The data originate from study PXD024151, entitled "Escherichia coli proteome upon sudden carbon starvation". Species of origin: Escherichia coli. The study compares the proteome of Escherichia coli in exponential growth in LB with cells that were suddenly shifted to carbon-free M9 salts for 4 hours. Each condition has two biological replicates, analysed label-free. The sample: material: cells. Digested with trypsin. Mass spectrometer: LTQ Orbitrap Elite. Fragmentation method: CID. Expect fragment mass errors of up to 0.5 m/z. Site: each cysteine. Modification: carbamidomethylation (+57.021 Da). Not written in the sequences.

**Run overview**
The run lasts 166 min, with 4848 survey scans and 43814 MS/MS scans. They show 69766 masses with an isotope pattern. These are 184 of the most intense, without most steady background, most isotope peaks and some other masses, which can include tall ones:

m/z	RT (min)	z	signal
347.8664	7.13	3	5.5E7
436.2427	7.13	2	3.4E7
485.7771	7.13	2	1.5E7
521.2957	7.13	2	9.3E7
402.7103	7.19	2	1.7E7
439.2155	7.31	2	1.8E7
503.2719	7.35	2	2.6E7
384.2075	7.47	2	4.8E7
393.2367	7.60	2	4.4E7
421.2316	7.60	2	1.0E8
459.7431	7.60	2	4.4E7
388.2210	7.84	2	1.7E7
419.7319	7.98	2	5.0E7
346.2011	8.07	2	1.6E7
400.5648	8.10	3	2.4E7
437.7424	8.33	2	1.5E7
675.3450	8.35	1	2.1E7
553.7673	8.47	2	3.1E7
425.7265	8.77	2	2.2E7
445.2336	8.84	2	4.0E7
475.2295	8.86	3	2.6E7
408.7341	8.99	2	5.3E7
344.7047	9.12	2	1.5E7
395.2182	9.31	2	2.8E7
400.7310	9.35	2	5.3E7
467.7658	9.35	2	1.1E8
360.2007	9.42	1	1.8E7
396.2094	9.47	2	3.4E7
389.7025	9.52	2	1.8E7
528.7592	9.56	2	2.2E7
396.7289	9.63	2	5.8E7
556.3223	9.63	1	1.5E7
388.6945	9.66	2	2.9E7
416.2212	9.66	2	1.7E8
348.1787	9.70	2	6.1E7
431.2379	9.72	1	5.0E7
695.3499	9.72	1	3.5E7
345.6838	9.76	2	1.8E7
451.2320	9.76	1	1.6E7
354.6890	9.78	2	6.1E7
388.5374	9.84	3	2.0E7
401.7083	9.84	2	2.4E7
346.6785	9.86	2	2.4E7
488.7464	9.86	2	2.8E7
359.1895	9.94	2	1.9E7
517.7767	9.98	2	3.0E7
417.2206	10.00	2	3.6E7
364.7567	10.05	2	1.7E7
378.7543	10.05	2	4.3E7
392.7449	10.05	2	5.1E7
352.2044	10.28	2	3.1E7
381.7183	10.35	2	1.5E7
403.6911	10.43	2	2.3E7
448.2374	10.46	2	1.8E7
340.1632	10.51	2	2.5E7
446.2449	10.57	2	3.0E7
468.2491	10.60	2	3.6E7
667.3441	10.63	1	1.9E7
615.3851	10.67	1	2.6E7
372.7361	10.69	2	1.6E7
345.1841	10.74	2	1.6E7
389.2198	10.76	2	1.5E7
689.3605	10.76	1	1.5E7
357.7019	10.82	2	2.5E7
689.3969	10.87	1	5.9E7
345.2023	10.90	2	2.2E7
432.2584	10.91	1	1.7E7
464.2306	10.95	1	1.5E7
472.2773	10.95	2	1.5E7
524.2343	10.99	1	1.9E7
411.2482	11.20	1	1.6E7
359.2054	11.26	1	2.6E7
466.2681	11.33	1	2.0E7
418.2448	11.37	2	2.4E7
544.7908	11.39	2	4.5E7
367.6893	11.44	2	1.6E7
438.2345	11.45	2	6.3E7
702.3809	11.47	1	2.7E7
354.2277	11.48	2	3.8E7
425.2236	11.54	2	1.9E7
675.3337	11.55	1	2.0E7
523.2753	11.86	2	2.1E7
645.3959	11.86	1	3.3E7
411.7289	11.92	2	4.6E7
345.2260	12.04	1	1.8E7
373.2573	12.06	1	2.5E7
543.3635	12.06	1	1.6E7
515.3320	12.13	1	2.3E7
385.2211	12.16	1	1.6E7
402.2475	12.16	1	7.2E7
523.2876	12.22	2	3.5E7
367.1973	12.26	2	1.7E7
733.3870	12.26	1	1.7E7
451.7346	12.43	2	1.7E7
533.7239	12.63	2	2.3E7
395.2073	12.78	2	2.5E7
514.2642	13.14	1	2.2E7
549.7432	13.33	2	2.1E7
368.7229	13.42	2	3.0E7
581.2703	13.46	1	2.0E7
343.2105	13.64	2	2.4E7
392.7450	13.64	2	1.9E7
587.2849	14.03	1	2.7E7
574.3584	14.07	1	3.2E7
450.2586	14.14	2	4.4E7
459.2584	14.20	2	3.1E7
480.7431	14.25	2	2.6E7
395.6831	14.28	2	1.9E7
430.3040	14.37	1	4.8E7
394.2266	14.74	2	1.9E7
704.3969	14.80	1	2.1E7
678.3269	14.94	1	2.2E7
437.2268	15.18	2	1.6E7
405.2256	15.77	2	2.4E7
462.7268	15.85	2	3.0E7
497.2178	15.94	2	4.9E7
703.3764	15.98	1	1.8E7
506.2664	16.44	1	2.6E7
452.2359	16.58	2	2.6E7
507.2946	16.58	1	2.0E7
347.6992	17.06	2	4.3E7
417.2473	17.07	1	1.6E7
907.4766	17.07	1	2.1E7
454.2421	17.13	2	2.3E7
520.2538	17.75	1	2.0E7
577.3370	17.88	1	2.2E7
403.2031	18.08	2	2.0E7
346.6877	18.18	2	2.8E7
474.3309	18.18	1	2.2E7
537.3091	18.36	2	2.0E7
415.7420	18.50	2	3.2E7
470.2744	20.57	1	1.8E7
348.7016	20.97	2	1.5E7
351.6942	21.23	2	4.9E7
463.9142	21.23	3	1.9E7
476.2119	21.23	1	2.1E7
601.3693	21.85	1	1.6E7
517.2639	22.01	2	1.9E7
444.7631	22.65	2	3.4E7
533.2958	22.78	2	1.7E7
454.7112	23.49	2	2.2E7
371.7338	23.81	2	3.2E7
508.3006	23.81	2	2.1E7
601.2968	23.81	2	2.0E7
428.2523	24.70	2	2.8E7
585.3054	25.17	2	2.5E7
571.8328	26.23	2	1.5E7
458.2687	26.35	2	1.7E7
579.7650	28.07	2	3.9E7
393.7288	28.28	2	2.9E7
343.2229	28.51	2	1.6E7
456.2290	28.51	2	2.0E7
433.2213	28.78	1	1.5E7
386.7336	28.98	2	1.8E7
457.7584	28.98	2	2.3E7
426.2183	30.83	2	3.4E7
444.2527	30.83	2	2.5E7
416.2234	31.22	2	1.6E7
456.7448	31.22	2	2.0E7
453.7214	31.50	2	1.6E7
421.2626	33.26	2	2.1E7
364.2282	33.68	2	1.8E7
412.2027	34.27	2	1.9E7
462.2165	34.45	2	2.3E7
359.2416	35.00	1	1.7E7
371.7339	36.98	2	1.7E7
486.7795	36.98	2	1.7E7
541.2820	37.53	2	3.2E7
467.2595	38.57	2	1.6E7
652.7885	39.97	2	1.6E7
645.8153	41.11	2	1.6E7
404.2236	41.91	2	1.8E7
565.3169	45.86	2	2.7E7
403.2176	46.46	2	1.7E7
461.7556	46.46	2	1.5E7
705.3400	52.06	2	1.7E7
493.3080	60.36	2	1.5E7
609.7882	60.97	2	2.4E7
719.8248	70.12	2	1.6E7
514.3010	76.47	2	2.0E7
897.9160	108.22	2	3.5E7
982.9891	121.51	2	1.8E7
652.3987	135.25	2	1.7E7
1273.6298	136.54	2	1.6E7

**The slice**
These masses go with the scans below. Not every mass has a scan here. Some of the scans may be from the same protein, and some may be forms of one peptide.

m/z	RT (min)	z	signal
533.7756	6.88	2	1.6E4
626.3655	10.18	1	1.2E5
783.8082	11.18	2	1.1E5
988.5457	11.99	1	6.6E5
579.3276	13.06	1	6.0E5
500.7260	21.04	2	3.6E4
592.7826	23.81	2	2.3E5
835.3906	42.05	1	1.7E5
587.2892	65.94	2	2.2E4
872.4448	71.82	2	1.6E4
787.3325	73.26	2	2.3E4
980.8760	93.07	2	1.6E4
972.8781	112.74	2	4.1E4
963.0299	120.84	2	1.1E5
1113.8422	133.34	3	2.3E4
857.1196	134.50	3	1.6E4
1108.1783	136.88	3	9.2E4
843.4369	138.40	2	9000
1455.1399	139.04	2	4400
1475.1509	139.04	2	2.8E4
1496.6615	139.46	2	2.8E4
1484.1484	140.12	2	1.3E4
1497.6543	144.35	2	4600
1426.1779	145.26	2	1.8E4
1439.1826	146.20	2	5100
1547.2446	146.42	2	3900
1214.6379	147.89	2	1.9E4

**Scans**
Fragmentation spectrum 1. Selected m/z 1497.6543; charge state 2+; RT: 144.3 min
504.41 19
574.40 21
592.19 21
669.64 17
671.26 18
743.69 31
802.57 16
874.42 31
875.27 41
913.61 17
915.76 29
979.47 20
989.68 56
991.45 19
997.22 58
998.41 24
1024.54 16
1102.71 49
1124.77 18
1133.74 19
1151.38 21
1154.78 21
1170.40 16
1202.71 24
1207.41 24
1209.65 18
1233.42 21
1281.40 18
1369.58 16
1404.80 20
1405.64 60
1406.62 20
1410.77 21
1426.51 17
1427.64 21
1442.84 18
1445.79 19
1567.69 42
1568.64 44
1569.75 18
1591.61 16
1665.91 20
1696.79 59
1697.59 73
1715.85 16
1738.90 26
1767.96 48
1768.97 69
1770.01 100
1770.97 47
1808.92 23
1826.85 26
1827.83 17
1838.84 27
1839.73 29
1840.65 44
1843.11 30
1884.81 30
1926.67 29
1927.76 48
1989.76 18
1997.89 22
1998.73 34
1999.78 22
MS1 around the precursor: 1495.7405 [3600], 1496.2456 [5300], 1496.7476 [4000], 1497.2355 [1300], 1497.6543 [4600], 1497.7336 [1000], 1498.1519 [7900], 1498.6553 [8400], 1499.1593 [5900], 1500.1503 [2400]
Fragment assignments:
1697.59 → y15 M+1
1696.79 → y15
997.22 → b10
989.68 → y9
1102.71 → y10
1568.64 → y14 M+1
1567.69 → y14
1998.73 → y18 M+1
743.69 → y7
874.42 → y8
1926.67 → y17
998.41 → b10 M+1
1997.89 → y18
1233.42 → y11
1151.38 → b12-H2O
1427.64 → b14
592.19 → b6
1404.80 → y13
979.47 → b10-H2O
1281.40 → b13-NH3
913.61 → y16(2+)
1426.51 → y26(2+)
Candidate peptides: {"[Formyl]-GGDGNYGYNAATEEYGNMIDMGILDPTK": "60%"}

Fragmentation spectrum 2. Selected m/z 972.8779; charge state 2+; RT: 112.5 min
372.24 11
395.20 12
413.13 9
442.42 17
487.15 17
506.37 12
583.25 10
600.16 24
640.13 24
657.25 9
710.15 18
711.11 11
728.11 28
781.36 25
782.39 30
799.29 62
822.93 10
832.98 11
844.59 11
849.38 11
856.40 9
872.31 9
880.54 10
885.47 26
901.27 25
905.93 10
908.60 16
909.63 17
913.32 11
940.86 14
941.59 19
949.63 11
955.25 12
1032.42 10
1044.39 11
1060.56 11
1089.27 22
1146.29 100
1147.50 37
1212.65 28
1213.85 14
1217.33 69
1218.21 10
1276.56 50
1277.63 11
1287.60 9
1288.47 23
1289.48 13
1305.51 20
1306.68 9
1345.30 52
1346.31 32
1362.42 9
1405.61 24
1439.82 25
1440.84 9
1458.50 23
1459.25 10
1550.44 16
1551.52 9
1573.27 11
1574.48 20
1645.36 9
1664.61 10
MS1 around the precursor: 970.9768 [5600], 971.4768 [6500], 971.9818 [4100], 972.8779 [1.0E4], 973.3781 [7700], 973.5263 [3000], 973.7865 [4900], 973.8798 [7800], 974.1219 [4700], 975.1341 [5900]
Fragment assignments:
1146.29 → y13
1217.33 → y14
799.29 → b9
1345.30 → y16
1346.31 → y16 M+1
782.39 → b9-NH3
728.11 → b8
600.16 → b6
640.13 → y7 or b7-NH3
1458.50 → y17
1288.47 → y15
1089.27 → y12
1305.51 → b15
710.15 → b8-H2O
487.15 → b5
1550.44 → b18
1289.48 → y15 M+1
395.20 → y4
913.32 → b11
711.11 → b8-H2O M+1
1218.21 → y14 M+1
583.25 → b6-NH3 or y6
1664.61 → b20
1551.52 → b18 M+1
1306.68 → b15 M+1
657.25 → b7
856.40 → b10
1362.42 → b16
Candidate peptides: {"NDAADLGAAGGM[Oxidation]GGMGGMGGMM": "50%", "NDAADLGAAGGMGGM[Oxidation]GGMGGMM": "45%"}

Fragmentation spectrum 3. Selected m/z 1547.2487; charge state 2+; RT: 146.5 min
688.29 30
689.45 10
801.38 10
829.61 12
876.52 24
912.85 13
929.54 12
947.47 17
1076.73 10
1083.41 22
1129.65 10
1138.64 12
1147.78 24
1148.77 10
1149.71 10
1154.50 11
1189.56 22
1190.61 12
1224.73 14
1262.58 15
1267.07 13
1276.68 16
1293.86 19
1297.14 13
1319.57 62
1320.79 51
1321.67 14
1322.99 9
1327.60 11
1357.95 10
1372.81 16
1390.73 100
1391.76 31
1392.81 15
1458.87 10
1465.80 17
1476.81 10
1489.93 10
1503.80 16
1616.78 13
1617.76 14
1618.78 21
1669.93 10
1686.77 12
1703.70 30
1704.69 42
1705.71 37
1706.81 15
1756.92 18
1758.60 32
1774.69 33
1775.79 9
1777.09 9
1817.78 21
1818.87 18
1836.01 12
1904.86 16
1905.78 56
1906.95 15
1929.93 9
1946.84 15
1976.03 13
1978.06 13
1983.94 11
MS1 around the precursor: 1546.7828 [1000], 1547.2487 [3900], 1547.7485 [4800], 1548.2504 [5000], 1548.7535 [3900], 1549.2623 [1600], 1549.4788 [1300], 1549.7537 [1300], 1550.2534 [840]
Fragment assignments:
1390.73 → y14
1319.57 → y13
1704.69 → y17
1705.71 → y17 M+1
1774.69 → b18
1391.76 → y14 M+1
1703.70 → b17
688.29 → y6
1147.78 → y11
876.52 → y8
1189.56 → b12
1817.78 → y18
1293.86 → y27(2+)
1756.92 → b18-H2O
1818.87 → y18 M+1
947.47 → b9
1276.68 → b13
1372.81 → b14-NH3 or y14-H2O
1503.80 → y15
1904.86 → y19
1946.84 → b20
1262.58 → y12
1617.76 → y16
1976.03 → y20
1686.77 → b17-NH3 or y17-H2O
929.54 → b9-H2O
1190.61 → b12 M+1
1476.81 → b15
1148.77 → y11 M+1
1076.73 → y10
689.45 → y6 M+1
801.38 → y7-H2O
1129.65 → y11-H2O
1929.93 → b20-NH3
1775.79 → b18 M+1
Candidate peptides: {"TQFMGPEGVGNASLSNIAGDAAEGMLVTMPK": "99%"}

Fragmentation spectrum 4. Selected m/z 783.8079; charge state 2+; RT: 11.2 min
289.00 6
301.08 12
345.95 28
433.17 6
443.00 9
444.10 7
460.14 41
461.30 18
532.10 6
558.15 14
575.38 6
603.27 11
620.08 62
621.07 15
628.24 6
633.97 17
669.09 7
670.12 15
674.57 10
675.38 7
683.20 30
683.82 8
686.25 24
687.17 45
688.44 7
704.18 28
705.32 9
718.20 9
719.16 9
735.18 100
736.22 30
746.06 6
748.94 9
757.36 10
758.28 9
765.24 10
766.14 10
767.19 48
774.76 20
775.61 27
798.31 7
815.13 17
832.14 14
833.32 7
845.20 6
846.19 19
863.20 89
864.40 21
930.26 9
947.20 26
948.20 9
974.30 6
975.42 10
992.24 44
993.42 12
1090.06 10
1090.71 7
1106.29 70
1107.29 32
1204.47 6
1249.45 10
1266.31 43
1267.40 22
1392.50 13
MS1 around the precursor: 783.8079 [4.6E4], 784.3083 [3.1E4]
Fragment assignments:
735.18 → y6
863.20 → y7
1106.29 → y9
620.08 → y5
992.24 → y8
1266.31 → y10
460.14 → y4
683.20 → y11(2+)
736.22 → y6 M+1
345.95 → y3
704.18 → b6
947.20 → b8
1267.40 → y10 M+1
864.40 → y7 M+1
774.76 → parent-H2O(2+)
846.19 → y7-NH3
815.13 → b7-NH3
621.07 → y5 M+1
558.15 → b5-NH3
832.14 → b7
1392.50 → b12
301.08 → b3
993.42 → y8 M+1
948.20 → b8 M+1
443.00 → b4-H2O
930.26 → b8-NH3
718.20 → y6-NH3
705.32 → b6 M+1
833.32 → b7 M+1
974.30 → y8-H2O
845.20 → y7-H2O
433.17 → a4
289.00 → y2
Candidate peptides: {"SNVCNEQDCNGNR": "99%"}

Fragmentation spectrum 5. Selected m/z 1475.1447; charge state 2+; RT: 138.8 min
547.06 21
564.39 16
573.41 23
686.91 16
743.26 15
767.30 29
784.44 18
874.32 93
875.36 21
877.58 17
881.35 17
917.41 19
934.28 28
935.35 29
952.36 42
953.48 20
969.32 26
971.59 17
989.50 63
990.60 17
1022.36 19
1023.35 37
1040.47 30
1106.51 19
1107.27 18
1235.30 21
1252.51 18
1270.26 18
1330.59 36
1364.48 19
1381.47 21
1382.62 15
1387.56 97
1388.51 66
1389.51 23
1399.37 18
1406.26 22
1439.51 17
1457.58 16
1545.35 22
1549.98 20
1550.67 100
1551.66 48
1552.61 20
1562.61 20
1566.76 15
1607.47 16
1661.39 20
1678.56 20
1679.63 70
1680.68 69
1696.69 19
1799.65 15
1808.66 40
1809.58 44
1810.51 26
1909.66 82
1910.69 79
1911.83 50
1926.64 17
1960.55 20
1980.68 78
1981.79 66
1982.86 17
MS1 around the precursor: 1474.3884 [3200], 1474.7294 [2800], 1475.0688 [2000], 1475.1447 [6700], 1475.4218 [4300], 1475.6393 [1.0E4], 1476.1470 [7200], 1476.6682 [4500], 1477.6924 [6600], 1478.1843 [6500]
Fragment assignments:
1550.67 → y14
1387.56 → y13
874.32 → y8
1909.66 → y17
1910.69 → y17 M+1
1980.68 → y18
1679.63 → y15
1680.68 → y15 M+1
1981.79 → y18 M+1
1388.51 → y13 M+1
989.50 → y9
1551.66 → y14 M+1
1809.58 → y16 M+1
952.36 → b10-NH3
1808.66 → y16
1023.35 → b11-NH3
1330.59 → y12
1040.47 → b11
767.30 → b8-NH3
969.32 → b10
573.41 → y5
1545.35 → b15-NH3
875.36 → y8 M+1
547.06 → b6-NH3
1381.47 → b14-H2O
1562.61 → b15
1960.55 → b19
953.48 → b10-NH3 M+1
1022.36 → b11-H2O
1252.51 → b13-H2O
1270.26 → b13
784.44 → b8
1399.37 → b14
990.60 → y9 M+1
881.35 → b9-NH3
1382.62 → b14-H2O M+1
743.26 → y7
Candidate peptides: {"GGDGNYGYNAATEEYGN[Ammonia-loss]MIDMGILDPTK": "70%"}

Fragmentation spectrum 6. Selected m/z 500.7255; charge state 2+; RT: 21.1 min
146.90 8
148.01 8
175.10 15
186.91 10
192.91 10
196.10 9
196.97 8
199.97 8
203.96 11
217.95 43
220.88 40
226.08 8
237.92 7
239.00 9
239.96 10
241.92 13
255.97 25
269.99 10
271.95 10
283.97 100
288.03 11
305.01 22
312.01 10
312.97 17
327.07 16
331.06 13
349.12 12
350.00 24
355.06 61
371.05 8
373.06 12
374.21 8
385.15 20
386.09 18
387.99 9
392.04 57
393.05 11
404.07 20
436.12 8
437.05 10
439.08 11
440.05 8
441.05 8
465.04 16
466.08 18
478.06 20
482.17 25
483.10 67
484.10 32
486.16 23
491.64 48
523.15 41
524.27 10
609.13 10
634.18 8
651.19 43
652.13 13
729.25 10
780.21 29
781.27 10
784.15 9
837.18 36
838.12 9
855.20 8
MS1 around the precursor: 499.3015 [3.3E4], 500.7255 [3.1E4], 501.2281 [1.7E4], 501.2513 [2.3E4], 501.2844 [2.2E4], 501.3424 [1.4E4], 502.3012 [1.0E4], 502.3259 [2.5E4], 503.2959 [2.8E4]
Fragment assignments:
392.04 → y4
491.64 → parent-H2O(2+)
651.19 → y6
523.15 → y5
220.88 → b2
837.18 → y8
780.21 → y7
350.00 → b3
305.01 → y3
478.06 → b4
652.13 → y6 M+1
203.96 → y2
393.05 → y4 M+1
288.03 → y3-NH3
524.27 → y5 M+1
609.13 → b5
781.27 → y7 M+1
192.91 → a2
838.12 → y8 M+1
146.90 → y1
634.18 → y6-NH3
Candidate peptides: {"YGEQMSTGK": "99%"}

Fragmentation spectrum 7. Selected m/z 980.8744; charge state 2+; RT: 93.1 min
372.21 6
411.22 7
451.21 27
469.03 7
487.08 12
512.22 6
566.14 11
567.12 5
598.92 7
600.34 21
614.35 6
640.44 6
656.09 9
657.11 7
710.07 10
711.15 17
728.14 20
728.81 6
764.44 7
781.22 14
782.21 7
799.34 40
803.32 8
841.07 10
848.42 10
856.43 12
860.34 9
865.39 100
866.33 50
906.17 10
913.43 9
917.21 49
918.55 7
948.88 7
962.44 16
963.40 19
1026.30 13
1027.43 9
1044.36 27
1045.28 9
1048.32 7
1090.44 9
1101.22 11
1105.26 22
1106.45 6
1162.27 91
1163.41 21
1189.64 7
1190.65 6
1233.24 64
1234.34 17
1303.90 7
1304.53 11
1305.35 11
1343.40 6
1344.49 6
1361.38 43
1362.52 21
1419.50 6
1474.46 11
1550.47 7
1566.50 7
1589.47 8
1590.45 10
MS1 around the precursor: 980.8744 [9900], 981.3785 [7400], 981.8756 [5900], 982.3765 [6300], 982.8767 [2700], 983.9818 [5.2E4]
Fragment assignments:
1162.27 → y13
1233.24 → y14
917.21 → y10
1361.38 → y16
799.34 → b9
1044.36 → b12
1105.26 → y12
600.34 → b6
1163.41 → y13 M+1
728.14 → b8
1234.34 → y14 M+1
711.15 → b8-NH3
781.22 → b9-H2O
1026.30 → b12-H2O
856.43 → b10
487.08 → b5
1474.46 → y17
1101.22 → b13
1304.53 → y15
710.07 → b8-H2O
1590.45 → b19-NH3
860.34 → y9
1027.43 → b12-H2O M+1
913.43 → b11
1045.28 → b12 M+1
656.09 → y7
1589.47 → y18
803.32 → y8
469.03 → b5-H2O
1550.47 → b18
1048.32 → y11
411.22 → y4
598.92 → y6
1106.45 → y12 M+1
372.21 → b4
1344.49 → b16-H2O
1419.50 → b17
1343.40 → y16-H2O
Candidate peptides: {"NDAADLGAAGGMGGM[Oxidation]GGMGGM[Oxidation]M": "60%", "NDAADLGAAGGMGGM[Oxidation]GGM[Oxidation]GGMM": "30%"}

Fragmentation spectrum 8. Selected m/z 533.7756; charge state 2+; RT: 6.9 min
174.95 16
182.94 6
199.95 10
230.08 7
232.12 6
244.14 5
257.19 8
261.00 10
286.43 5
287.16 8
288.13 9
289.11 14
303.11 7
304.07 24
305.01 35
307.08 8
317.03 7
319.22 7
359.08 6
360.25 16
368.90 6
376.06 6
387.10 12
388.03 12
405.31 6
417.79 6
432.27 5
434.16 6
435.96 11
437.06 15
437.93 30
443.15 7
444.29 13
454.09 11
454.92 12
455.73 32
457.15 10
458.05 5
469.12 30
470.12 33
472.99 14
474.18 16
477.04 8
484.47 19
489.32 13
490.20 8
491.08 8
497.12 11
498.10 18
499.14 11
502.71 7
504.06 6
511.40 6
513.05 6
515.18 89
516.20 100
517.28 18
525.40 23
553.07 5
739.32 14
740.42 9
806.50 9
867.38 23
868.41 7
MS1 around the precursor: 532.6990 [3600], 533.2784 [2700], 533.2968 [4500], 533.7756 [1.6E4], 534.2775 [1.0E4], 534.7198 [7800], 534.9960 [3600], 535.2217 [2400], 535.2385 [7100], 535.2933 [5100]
Fragment assignments:
867.38 → y9
360.25 → y3
739.32 → y7
497.12 → y4
199.95 → b2
261.00 → y2
806.50 → b9
740.42 → y7 M+1
257.19 → b3
868.41 → y9 M+1
434.16 → y9(2+)
182.94 → b2-NH3
553.07 → b7-NH3
244.14 → y2-NH3
Candidate peptides: {"AQGAGGQHVNK": "99%"}

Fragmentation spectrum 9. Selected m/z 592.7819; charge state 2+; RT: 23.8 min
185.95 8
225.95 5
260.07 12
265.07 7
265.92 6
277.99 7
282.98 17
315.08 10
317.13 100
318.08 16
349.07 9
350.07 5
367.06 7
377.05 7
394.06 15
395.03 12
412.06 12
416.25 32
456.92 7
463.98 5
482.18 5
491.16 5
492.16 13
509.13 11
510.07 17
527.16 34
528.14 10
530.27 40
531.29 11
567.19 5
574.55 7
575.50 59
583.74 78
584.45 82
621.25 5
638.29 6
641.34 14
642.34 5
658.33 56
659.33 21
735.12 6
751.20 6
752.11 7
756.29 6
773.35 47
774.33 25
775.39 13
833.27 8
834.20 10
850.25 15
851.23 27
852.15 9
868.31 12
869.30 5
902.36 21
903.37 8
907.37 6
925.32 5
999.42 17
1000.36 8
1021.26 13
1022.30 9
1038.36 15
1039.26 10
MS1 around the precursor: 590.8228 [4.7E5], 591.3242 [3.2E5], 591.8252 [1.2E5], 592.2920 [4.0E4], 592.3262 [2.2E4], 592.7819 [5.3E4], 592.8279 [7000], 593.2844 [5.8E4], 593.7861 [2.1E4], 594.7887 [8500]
Fragment assignments:
317.13 → y3
583.74 → parent-H2O(2+)
658.33 → y6
773.35 → y7
530.27 → y5
527.16 → b5
416.25 → y4
851.23 → b8-NH3
774.33 → y7 M+1
659.33 → y6 M+1
902.36 → y8
282.98 → b3
999.42 → y9
510.07 → b5-NH3
1038.36 → b10
394.06 → b4-H2O
850.25 → b8-H2O
641.34 → y6-NH3
412.06 → b4
868.31 → b8
260.07 → y2
509.13 → b5-H2O
531.29 → y5 M+1
1039.26 → b10 M+1
528.14 → b5 M+1
852.15 → b8-NH3 M+1
1000.36 → y9 M+1
903.37 → y8 M+1
185.95 → b2
752.11 → b7-NH3
265.07 → b3-H2O
756.29 → y7-NH3
907.37 → b9-H2O
638.29 → b6-NH3
751.20 → b7-H2O
491.16 → y9-H2O(2+)
925.32 → b9
869.30 → b8 M+1
642.34 → y6-NH3 M+1
Candidate peptides: {"GQN[Ammonia-loss]EDQNVGIK": "75%"}

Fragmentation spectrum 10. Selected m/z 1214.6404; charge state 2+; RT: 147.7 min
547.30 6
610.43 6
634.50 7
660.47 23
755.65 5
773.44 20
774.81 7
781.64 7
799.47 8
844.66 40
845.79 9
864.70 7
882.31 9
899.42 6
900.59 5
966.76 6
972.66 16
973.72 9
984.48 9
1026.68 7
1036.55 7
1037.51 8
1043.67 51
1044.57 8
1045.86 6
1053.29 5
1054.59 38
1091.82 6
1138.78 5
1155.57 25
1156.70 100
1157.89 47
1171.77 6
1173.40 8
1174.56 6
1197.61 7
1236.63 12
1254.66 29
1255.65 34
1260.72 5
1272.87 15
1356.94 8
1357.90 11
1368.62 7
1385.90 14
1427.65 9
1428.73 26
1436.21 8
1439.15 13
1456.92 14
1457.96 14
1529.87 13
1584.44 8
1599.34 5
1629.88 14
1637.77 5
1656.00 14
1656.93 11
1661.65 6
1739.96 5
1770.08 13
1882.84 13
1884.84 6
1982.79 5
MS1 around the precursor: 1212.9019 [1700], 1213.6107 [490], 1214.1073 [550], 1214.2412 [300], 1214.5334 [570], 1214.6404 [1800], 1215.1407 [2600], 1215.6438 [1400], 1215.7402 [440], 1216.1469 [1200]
Fragment assignments:
1156.70 → y11
1043.67 → y10
1157.89 → y11 M+1
844.66 → y8
1054.59 → b12-H2O
1255.65 → y12
1254.66 → b14-H2O
1428.73 → a16
1155.57 → b13-H2O
660.47 → y6
773.44 → y7
972.66 → y9
1272.87 → b14
1629.88 → y16
1457.96 → b16 M+1
1385.90 → b15
1656.00 → b18
1456.92 → b16
1770.08 → y18-H2O
1656.93 → b18 M+1
882.31 → b10-H2O
973.72 → y9 M+1
845.79 → y8 M+1
984.48 → b11-NH3
1427.65 → y14
1356.94 → y13
799.47 → b9
1173.40 → b13
1026.68 → y10-NH3
1368.62 → b15-NH3
547.30 → y5
1174.56 → b13 M+1
1637.77 → b18-H2O
1138.78 → y11-H2O
755.65 → y7-H2O
Candidate peptides: {"[Delta:H(2)C(2)]-ANDAAGDGTTTATVLAQAIITEGLK": "75%"}

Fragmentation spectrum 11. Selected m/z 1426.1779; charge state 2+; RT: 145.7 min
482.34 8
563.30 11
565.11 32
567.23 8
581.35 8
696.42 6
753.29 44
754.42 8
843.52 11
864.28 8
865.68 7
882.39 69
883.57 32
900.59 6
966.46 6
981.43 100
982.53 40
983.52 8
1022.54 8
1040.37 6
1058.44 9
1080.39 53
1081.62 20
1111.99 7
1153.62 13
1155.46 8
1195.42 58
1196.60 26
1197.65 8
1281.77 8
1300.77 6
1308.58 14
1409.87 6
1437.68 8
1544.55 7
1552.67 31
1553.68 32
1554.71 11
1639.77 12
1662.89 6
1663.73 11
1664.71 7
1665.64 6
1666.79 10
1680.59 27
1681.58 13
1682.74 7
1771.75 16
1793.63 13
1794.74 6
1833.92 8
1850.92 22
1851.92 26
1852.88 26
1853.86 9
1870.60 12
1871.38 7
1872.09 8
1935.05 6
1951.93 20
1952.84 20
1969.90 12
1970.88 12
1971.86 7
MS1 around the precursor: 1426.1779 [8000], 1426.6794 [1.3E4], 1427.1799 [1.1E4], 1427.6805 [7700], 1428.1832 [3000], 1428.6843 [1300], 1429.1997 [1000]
Fragment assignments:
981.43 → y8
882.39 → y7
1195.42 → y10
1080.39 → y9
753.29 → y6
982.53 → y8 M+1
1553.68 → y13 M+1
883.57 → y7 M+1
565.11 → y4
1552.67 → y13
1680.59 → y14
1196.60 → y10 M+1
1851.92 → y16 M+1
1850.92 → y16
1951.93 → y17 or b19-H2O
1771.75 → b17
1308.58 → y11
1153.62 → b12-H2O
1681.58 → y14 M+1
1793.63 → y15
1870.60 → b18
1639.77 → b16-NH3
1970.88 → b19 M+1
1969.90 → b19
1663.73 → y14-NH3
843.52 → b8
1058.44 → b11
1437.68 → y12
482.34 → b5-H2O
581.35 → b6-H2O
754.42 → y6 M+1
1281.77 → b13-H2O
864.28 → y7-H2O
1833.92 → y16-NH3
1664.71 → y14-NH3 M+1
900.59 → b9
696.42 → y5
1040.37 → b11-H2O
1794.74 → y15 M+1
Candidate peptides: {"EGVITVEDGTGLQDELDVVEGMQFDR": "99%"}

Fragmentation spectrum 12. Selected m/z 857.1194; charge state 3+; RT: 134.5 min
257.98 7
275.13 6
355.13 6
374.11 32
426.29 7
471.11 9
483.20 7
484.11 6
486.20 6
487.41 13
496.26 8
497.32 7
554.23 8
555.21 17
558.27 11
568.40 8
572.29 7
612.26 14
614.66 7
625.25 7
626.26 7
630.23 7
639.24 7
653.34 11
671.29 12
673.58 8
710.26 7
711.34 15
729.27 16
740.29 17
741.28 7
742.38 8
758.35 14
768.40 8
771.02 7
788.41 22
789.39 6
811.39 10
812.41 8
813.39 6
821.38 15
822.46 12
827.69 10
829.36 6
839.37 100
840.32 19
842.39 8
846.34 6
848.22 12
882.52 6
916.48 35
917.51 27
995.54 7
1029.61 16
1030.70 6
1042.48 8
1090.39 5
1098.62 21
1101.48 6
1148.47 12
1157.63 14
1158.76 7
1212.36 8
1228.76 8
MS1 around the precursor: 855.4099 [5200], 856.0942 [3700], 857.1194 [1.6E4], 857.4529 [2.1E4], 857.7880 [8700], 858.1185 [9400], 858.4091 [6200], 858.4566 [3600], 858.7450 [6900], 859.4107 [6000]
Fragment assignments:
916.48 → y8
374.11 → y3
788.41 → y7
1029.61 → y9
1157.63 → y11
487.41 → y4
671.29 → y13(2+) or b12(2+)
1148.47 → b22(2+)
558.27 → y5
827.69 → b16(2+)
1042.48 → b20(2+)
673.58 → y6
771.02 → b15(2+)
1158.76 → y11 M+1
829.36 → b7-NH3
882.52 → b17-H2O(2+)
275.13 → y2
789.39 → y7 M+1
1030.70 → y9 M+1
846.34 → b7
Candidate peptides: {"KGNGYYYAPTLLAGALQDDAIVQK": "99%"}

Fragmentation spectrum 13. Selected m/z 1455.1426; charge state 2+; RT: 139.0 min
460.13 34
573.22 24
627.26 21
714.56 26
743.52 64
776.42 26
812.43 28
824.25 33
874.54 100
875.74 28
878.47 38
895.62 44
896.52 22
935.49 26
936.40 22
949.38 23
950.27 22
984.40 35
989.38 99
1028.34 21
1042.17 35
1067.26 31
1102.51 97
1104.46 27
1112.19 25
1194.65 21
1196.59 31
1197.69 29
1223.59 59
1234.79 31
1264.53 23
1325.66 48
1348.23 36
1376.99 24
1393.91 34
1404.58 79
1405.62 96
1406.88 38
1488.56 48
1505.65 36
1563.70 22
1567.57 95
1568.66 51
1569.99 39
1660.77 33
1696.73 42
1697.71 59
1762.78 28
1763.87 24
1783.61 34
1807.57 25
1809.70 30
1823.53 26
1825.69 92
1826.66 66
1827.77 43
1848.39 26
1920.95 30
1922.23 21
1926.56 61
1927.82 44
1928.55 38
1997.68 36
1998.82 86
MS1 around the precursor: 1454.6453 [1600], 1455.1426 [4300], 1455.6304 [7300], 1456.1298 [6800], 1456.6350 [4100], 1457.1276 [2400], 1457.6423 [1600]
Fragment assignments:
874.54 → y8
989.38 → y9
1102.51 → y10
1567.57 → y14
1825.69 → y16
1404.58 → y13
1826.66 → y16 M+1
743.52 → y7
1926.56 → y17
1568.66 → y14 M+1
1696.73 → y15
1997.68 → y18
1505.65 → b14
460.13 → y4
824.25 → b8-NH3
1067.26 → b11-NH3
875.74 → y8 M+1
1807.57 → b17
573.22 → y5
Candidate peptides: {"GDGNYGYNAATEEYGNMIDMGILDPTK": "90%"}

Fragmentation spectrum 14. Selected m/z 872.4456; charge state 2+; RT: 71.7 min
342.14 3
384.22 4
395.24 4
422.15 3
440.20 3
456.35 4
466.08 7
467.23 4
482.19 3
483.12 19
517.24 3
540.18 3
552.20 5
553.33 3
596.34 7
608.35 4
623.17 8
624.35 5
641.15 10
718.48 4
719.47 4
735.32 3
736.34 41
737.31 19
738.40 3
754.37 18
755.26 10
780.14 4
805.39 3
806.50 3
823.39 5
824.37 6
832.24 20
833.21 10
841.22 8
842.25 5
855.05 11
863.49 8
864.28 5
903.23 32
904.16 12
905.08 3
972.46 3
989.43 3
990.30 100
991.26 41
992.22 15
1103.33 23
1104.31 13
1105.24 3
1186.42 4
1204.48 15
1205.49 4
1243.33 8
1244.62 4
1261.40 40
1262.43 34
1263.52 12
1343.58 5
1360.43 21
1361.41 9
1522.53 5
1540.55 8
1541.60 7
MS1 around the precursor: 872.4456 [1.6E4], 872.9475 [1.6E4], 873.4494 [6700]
Fragment assignments:
990.30 → y10
736.34 → b8-H2O
991.26 → y10 M+1
1261.40 → y13
1262.43 → y13 M+1
903.23 → y9
1103.33 → y11
1360.43 → y14
832.24 → y8
483.12 → b5
754.37 → b8
1204.48 → y12
1104.31 → y11 M+1
904.16 → y9 M+1
641.15 → b7
755.26 → b8 M+1
833.21 → y8 M+1
1361.41 → y14 M+1
863.49 → parent-H2O(2+)
623.17 → b7-H2O
1540.55 → b16
841.22 → b9
1243.33 → y13-H2O
466.08 → b5-NH3
824.37 → b9-NH3
823.39 → b9-H2O
1522.53 → b16-H2O
552.20 → y11(2+)
842.25 → b9 M+1
1205.49 → y12 M+1
1186.42 → y12-H2O
780.14 → y16(2+)
540.18 → b6
735.32 → y7
Candidate peptides: {"AIAQVGTISAN[Ammonia-loss]SDETVGK": "70%"}

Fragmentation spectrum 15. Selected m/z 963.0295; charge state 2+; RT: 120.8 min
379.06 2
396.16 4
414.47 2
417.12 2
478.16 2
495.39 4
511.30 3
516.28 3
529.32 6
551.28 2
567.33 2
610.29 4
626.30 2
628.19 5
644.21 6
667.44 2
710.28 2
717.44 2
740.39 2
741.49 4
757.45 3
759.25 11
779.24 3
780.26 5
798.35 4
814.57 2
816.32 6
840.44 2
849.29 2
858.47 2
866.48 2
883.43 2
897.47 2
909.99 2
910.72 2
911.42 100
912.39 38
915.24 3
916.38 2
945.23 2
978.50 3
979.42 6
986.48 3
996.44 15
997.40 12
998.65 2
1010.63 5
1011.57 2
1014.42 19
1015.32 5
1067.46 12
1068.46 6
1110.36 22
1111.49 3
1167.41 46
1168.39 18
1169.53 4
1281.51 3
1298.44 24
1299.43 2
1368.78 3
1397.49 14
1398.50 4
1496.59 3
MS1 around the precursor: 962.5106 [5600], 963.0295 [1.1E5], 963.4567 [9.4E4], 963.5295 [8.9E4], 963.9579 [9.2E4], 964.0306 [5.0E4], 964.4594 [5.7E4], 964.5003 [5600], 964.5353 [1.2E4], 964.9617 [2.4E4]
Fragment assignments:
911.42 → y8
912.39 → y8 M+1
1014.42 → b10
996.44 → b10-H2O
1067.46 → y10
529.32 → a5
1068.46 → y10 M+1
1015.32 → b10 M+1
516.28 → y4
915.24 → b9
1111.49 → b11
986.48 → a10
1368.78 → y13
858.47 → b8
417.12 → y3
916.38 → b9 M+1
Candidate peptides: {"INLSESLTGVPGLQVQNR": "99%"}

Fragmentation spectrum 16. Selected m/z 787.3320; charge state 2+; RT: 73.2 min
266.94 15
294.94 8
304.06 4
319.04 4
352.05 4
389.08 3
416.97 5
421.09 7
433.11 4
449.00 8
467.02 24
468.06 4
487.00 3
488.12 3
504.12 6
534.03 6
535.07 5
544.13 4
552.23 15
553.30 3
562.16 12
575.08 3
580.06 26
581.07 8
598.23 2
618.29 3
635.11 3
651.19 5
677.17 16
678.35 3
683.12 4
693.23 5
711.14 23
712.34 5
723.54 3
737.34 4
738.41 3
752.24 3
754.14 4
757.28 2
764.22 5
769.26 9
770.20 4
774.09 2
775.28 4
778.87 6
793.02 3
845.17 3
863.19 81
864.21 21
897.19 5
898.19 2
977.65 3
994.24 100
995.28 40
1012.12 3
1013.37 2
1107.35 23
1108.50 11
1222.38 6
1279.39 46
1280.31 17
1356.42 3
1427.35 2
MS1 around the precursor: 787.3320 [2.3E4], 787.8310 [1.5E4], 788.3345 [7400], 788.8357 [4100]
Fragment assignments:
994.24 → y9
863.19 → y8
1279.39 → y12
995.28 → y9 M+1
580.06 → b5
467.02 → b4
711.14 → b6
1107.35 → y10
864.21 → y8 M+1
1280.31 → y12 M+1
677.17 → y6
266.94 → a2
552.23 → a5
562.16 → y5
1108.50 → y10 M+1
294.94 → b2
581.07 → b5 M+1
449.00 → b4-H2O
1222.38 → y11
897.19 → b8
764.22 → b7-H2O
693.23 → b6-H2O
683.12 → a6
544.13 → y5-H2O
468.06 → b4 M+1
352.05 → b3
754.14 → a7
319.04 → y3
433.11 → y4
678.35 → y6 M+1
1356.42 → b12
1012.12 → b9
845.17 → y8-H2O
898.19 → b8 M+1
1427.35 → b13
Candidate peptides: {"YMGDIMADDENTAK": "99%"}

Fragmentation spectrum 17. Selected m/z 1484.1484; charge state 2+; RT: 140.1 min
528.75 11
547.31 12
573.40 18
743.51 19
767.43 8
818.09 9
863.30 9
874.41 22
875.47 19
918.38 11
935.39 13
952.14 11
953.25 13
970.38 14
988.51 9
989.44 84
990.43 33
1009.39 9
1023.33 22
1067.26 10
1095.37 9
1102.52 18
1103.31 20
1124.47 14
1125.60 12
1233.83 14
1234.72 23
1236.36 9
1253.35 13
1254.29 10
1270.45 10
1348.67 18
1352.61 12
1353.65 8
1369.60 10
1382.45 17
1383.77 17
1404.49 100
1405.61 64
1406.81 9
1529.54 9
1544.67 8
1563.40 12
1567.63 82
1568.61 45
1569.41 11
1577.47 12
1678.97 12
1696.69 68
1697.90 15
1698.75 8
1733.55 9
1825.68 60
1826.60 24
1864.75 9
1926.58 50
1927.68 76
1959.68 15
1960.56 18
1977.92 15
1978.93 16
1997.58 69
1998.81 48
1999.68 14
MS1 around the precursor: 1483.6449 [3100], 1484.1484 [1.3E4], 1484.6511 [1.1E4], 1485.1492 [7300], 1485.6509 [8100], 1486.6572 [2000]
Fragment assignments:
1404.49 → y13
989.44 → y9
1567.63 → y14
1997.58 → y18
1696.69 → y15
1405.61 → y13 M+1
1825.68 → y16
1926.58 → y17
1568.61 → y14 M+1
990.43 → y9 M+1
1826.60 → y16 M+1
874.41 → y8
1023.33 → b11-H2O
743.51 → y7
573.40 → y5
1102.52 → y10
1382.45 → b14-H2O
970.38 → b10
1124.47 → b12-H2O
1253.35 → b13-H2O
953.25 → b10-NH3
1125.60 → b12-H2O M+1
1563.40 → b15
952.14 → b10-H2O
1369.60 → y25(2+)
Candidate peptides: {"GGDGN[Deamidated]YGYNAATEEYGNMIDMGILDPTK": "45%", "GGDGNYGYN[Deamidated]AATEEYGNMIDMGILDPTK": "10%", "GGDGNYGYNAATEEYGNMIDMGILDPTK isolated at M+1": "10%", "GGDGNYGYNAATEEYGN[Deamidated]MIDMGILDPTK": "5%"}

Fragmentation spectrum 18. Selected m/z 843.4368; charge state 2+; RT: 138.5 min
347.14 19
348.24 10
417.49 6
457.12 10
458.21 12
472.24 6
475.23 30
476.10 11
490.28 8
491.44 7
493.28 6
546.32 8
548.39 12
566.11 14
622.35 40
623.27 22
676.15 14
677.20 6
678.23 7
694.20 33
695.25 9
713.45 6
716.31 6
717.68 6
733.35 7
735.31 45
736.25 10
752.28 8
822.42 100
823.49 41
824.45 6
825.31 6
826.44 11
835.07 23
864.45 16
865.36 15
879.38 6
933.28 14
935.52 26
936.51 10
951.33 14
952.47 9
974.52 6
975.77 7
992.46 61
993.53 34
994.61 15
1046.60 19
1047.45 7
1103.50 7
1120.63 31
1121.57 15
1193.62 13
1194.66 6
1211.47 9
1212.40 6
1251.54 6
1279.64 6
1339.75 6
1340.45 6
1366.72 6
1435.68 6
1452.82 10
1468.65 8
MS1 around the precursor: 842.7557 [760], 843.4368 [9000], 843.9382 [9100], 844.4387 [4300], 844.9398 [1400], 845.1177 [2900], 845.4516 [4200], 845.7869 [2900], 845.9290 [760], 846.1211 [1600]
Fragment assignments:
822.42 → y7
992.46 → y9
735.31 → y6
823.49 → y7 M+1
622.35 → y5
993.53 → y9 M+1
694.20 → b6
1120.63 → y10
475.23 → y4
935.52 → y8
623.27 → y5 M+1
347.14 → y3
864.45 → b8
1121.57 → y10 M+1
676.15 → b6-H2O
933.28 → b9-H2O
566.11 → b5
951.33 → b9
458.21 → y4-NH3
476.10 → y4 M+1
457.12 → y4-H2O
936.51 → y8 M+1
736.25 → y6 M+1
1211.47 → b11
952.47 → b9 M+1
695.25 → b6 M+1
733.35 → b7-H2O
1103.50 → y10-NH3
1339.75 → b12
1251.54 → y11
1212.40 → b11 M+1
974.52 → y9-H2O
1366.72 → y12
1435.68 → b13-NH3
Candidate peptides: {"AFTDMQGLSLFQLSK": "99%"}

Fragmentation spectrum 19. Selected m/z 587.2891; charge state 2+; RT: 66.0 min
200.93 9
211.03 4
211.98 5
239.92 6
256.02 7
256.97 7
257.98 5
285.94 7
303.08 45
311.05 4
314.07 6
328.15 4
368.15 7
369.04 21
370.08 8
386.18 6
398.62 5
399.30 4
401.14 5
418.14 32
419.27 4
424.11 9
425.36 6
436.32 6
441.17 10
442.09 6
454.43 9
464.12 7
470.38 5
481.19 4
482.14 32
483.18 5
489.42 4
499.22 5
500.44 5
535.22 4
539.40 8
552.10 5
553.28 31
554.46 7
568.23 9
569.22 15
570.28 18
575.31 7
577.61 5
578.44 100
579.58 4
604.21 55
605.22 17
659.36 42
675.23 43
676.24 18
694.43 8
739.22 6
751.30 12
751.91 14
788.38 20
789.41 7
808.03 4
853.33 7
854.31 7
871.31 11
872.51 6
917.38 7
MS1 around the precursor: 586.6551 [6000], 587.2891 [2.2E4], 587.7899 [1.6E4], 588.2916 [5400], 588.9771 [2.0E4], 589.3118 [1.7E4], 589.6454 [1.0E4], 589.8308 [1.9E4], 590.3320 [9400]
Fragment assignments:
578.44 → parent-H2O(2+)
604.21 → y4
303.08 → y2
675.23 → y5
482.14 → b5-NH3
418.14 → y3
369.04 → b4-NH3
788.38 → y6
676.24 → y5 M+1
570.28 → b6
605.22 → y4 M+1
871.31 → b8
854.31 → b8-NH3
917.38 → y7
853.33 → b8-H2O
789.41 → y6 M+1
368.15 → b4-H2O
739.22 → b7-NH3
872.51 → b8 M+1
386.18 → b4
483.18 → b5-NH3 M+1
499.22 → b5
401.14 → y3-NH3
481.19 → b5-H2O
419.27 → y3 M+1
Candidate peptides: {"QGAELAWDQR": "99%"}

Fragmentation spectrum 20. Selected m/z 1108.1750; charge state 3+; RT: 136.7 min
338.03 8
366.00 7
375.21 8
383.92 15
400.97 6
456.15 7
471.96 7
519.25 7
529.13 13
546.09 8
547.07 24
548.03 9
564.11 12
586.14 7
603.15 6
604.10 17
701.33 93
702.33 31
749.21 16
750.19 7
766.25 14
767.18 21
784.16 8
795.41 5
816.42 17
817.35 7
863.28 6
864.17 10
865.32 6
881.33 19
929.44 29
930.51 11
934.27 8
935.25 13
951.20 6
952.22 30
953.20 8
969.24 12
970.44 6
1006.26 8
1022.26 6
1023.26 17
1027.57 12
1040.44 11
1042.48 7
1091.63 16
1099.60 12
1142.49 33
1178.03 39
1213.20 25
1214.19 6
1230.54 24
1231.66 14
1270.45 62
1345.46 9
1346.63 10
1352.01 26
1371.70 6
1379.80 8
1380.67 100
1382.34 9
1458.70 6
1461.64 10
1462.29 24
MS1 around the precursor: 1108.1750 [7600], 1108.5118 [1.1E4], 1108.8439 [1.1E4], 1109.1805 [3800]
Fragment assignments:
701.33 → y6
1270.45 → b13
1178.03 → y21(2+)
1142.49 → y20(2+)
702.33 → y6 M+1
952.22 → b10-NH3
929.44 → y8
1352.01 → y24(2+)
1213.20 → y22(2+)
547.07 → b6-NH3
1230.54 → y11
767.18 → b8-NH3
816.42 → y7
604.10 → b7-NH3
1023.26 → b11-NH3
1091.63 → y19(2+)
1231.66 → y11 M+1
766.25 → b8-H2O
564.11 → b6
969.24 → b10
1099.60 → y10
1040.44 → b11
930.51 → y8 M+1
1461.64 → y26(2+)
1382.34 → b14-NH3
548.03 → b6-NH3 M+1
953.20 → b10-NH3 M+1
546.09 → b6-H2O
784.16 → b8
375.21 → y3
1042.48 → y9
817.35 → y7 M+1
1022.26 → b11-H2O
603.15 → b7-H2O
1458.70 → y13
951.20 → b10-H2O
400.97 → b5
795.41 → y14(2+)
Candidate peptides: {"GGDGNYGYNAATEEYGNMIDMGILDPTKVTR": "99%"}

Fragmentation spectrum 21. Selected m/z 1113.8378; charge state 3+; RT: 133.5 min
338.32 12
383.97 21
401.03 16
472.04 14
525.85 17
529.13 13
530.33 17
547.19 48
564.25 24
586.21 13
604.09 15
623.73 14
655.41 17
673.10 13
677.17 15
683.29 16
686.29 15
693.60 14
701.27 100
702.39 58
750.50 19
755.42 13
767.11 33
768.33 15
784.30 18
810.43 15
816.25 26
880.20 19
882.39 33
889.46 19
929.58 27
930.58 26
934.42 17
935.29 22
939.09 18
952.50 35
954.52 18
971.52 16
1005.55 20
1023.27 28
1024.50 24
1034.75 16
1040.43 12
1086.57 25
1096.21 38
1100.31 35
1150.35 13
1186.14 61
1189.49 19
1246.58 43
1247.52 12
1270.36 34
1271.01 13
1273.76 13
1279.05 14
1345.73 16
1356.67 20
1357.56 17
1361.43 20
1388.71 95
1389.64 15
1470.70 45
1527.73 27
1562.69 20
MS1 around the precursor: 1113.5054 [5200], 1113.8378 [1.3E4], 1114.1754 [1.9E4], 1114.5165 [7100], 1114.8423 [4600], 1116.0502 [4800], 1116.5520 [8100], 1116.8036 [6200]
Compared with scan 20, this peptide measures about 16.99 Da heavier. Shared peaks include that scan's b5, b6, b8, b11, b13, y6, y7 and y8. Shifted by that mass, divided by the ion's charge: scan 20's y19(2+) to 1100.31, y21(2+) to 1186.14.
Fragment assignments:
701.27 → y6
1388.71 → y25(2+)
1186.14 → y21(2+)
702.39 → y6 M+1
1246.58 → y11
1100.31 → y19(2+)
1270.36 → b13
1023.27 → b11-NH3
929.58 → y8
816.25 → y7
564.25 → b6
383.97 → b5-NH3
1361.43 → y12
1562.69 → b15
889.46 → y16(2+)
784.30 → b8
401.03 → b5
683.29 → y6-H2O
604.09 → y5 or b7-NH3
810.43 → b16(2+)
1279.05 → y23(2+)
623.73 → y11(2+)
586.21 → y5-H2O
1150.35 → y20(2+)
1247.52 → y11 M+1
1040.43 → b11
Candidate peptides: {"GGDGNYGYNAATEEYGN[Deamidated]MIDM[Oxidation]GILDPTKVTR": "65%", "GGDGNYGYNAATEEYGN[Deamidated]M[Oxidation]IDMGILDPTKVTR": "15%"}

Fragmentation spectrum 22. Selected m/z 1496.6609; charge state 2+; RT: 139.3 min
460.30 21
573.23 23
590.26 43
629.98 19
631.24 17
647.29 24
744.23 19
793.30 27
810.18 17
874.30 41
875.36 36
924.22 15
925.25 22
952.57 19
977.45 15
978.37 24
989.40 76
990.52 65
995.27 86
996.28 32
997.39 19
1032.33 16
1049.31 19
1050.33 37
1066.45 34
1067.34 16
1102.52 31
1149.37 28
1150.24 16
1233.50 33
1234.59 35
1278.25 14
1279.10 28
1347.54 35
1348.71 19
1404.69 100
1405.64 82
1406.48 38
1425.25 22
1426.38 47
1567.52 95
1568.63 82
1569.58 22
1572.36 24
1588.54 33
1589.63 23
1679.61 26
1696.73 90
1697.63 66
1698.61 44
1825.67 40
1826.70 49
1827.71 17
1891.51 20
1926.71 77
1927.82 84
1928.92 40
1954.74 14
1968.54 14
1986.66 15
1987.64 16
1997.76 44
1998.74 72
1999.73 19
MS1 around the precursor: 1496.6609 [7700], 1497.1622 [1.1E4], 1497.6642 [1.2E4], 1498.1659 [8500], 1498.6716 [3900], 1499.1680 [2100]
Fragment assignments: no ion series assigned
Candidate peptides: none found

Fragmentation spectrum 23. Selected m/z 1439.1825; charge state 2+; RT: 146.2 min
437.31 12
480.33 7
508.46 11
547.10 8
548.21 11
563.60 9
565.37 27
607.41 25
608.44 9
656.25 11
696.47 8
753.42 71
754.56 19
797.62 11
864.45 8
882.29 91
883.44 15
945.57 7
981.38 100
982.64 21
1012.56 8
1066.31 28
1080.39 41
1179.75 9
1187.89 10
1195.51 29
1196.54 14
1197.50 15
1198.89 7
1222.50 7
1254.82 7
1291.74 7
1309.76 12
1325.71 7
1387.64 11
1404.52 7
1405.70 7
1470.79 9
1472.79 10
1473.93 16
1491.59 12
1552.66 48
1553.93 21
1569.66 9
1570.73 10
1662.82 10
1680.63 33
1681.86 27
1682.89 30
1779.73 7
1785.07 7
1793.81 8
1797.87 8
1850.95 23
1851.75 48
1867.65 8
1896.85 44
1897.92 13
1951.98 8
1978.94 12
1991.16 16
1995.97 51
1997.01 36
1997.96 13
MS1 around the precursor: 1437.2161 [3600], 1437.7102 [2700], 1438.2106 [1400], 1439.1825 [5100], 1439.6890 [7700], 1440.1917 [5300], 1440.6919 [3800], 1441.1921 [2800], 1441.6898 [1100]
Relative to scan 11, the neutral mass is about 26.01 Da heavier. The peaks in common include that scan's y7, y8, y9, y10, y13, y14, y15 and y16. Moved by the same mass: that scan's b17 to 1797.87, b18 to 1896.85, b19 to 1995.97.
Fragment assignments:
981.38 → y8
882.29 → y7
753.42 → y6
1995.97 → b19
1552.66 → y13
1896.85 → b18
1080.39 → y9
1997.01 → b19 M+1
1680.63 → y14
1682.89 → b16
1195.51 → y10
1066.31 → b11-H2O
565.37 → y4
607.41 → b6-H2O
1850.95 → y16
1197.50 → b12
883.44 → y7 M+1
1196.54 → y10 M+1
1897.92 → b18 M+1
437.31 → y3
1978.94 → b19-NH3
548.21 → y4-NH3
1662.82 → y14-H2O
1570.73 → b15 M+1
608.44 → b6-H2O M+1
1179.75 → b12-H2O
1569.66 → b15
696.47 → y5
1797.87 → b17
1793.81 → y15
1951.98 → y17
864.45 → y7-H2O
547.10 → y4-H2O
1325.71 → b13
1779.73 → b17-H2O
1291.74 → y11-NH3
Candidate peptides: {"[Delta:H(2)C(2)]-EGVITVEDGTGLQDELDVVEGMQFDR": "85%"}

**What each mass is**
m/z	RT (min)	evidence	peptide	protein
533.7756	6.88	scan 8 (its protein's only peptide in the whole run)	AQGAGGQHVNK	arfB (rests on one peptide)
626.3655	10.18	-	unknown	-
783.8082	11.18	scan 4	SNVCNEQDCNGNR	pqqU
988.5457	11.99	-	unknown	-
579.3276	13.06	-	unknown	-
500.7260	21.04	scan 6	YGEQMSTGK	flgL
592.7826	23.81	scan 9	GQN[Ammonia-loss]EDQNVGIK (uncertain)	groEL, if the peptide is right
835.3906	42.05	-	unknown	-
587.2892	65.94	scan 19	QGAELAWDQR	pqqU
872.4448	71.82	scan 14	AIAQVGTISAN[Ammonia-loss]SDETVGK (uncertain)	groEL, if the peptide is right
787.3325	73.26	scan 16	YMGDIMADDENTAK	pqqU
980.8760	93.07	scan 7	NDAADLGAAGGMGGM[Oxidation]GGMGGM[Oxidation]M (site uncertain)	groEL
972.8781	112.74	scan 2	NDAADLGAAGGM[Oxidation]GGMGGMGGMM (site uncertain)	groEL
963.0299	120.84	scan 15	INLSESLTGVPGLQVQNR	pqqU
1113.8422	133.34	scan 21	GGDGNYGYNAATEEYGN[Deamidated]MIDM[Oxidation]GILDPTKVTR (uncertain)	groEL, if the peptide is right
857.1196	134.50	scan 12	KGNGYYYAPTLLAGALQDDAIVQK	patD
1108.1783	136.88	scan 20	GGDGNYGYNAATEEYGNMIDMGILDPTKVTR	groEL
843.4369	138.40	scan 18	AFTDMQGLSLFQLSK	flgL
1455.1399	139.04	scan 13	GDGNYGYNAATEEYGNMIDMGILDPTK	groEL
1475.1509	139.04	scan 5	GGDGNYGYNAATEEYGN[Ammonia-loss]MIDMGILDPTK (uncertain)	groEL, if the peptide is right
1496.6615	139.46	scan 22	unknown	-
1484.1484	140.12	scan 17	GGDGN[Deamidated]YGYNAATEEYGNMIDMGILDPTK (only a guess)	groEL, if the peptide is right
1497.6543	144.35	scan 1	[Formyl]-GGDGNYGYNAATEEYGNMIDMGILDPTK (uncertain)	groEL, if the peptide is right
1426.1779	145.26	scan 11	EGVITVEDGTGLQDELDVVEGMQFDR	groEL
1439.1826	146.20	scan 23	[Delta:H(2)C(2)]-EGVITVEDGTGLQDELDVVEGMQFDR	groEL
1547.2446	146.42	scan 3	TQFMGPEGVGNASLSNIAGDAAEGMLVTMPK	livK
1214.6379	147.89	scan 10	[Delta:H(2)C(2)]-ANDAAGDGTTTATVLAQAIITEGLK (uncertain)	groEL, if the peptide is right

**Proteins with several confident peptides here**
- Scans 2, 7, 11, 13, 20 and 23: 4 peptides of Chaperonin GroEL (groEL, P0A6F7). These scans cover residues 172-197, 471-501 and 527-548 of its 548 residues. Scans 1, 5, 9, 10, 14, 17 and 21 may belong here too.
- Scans 4, 15, 16 and 19: 4 peptides of Pyrroloquinoline quinone transporter (pqqU, P76115). These scans cover residues 62-79, 548-557, 577-589 and 618-631 of its 700 residues.
- Scans 6 and 18: 2 peptides of Flagellar hook-associated protein 3 (flgL, P29744). These scans cover residues 26-34 and 303-317 of its 317 residues.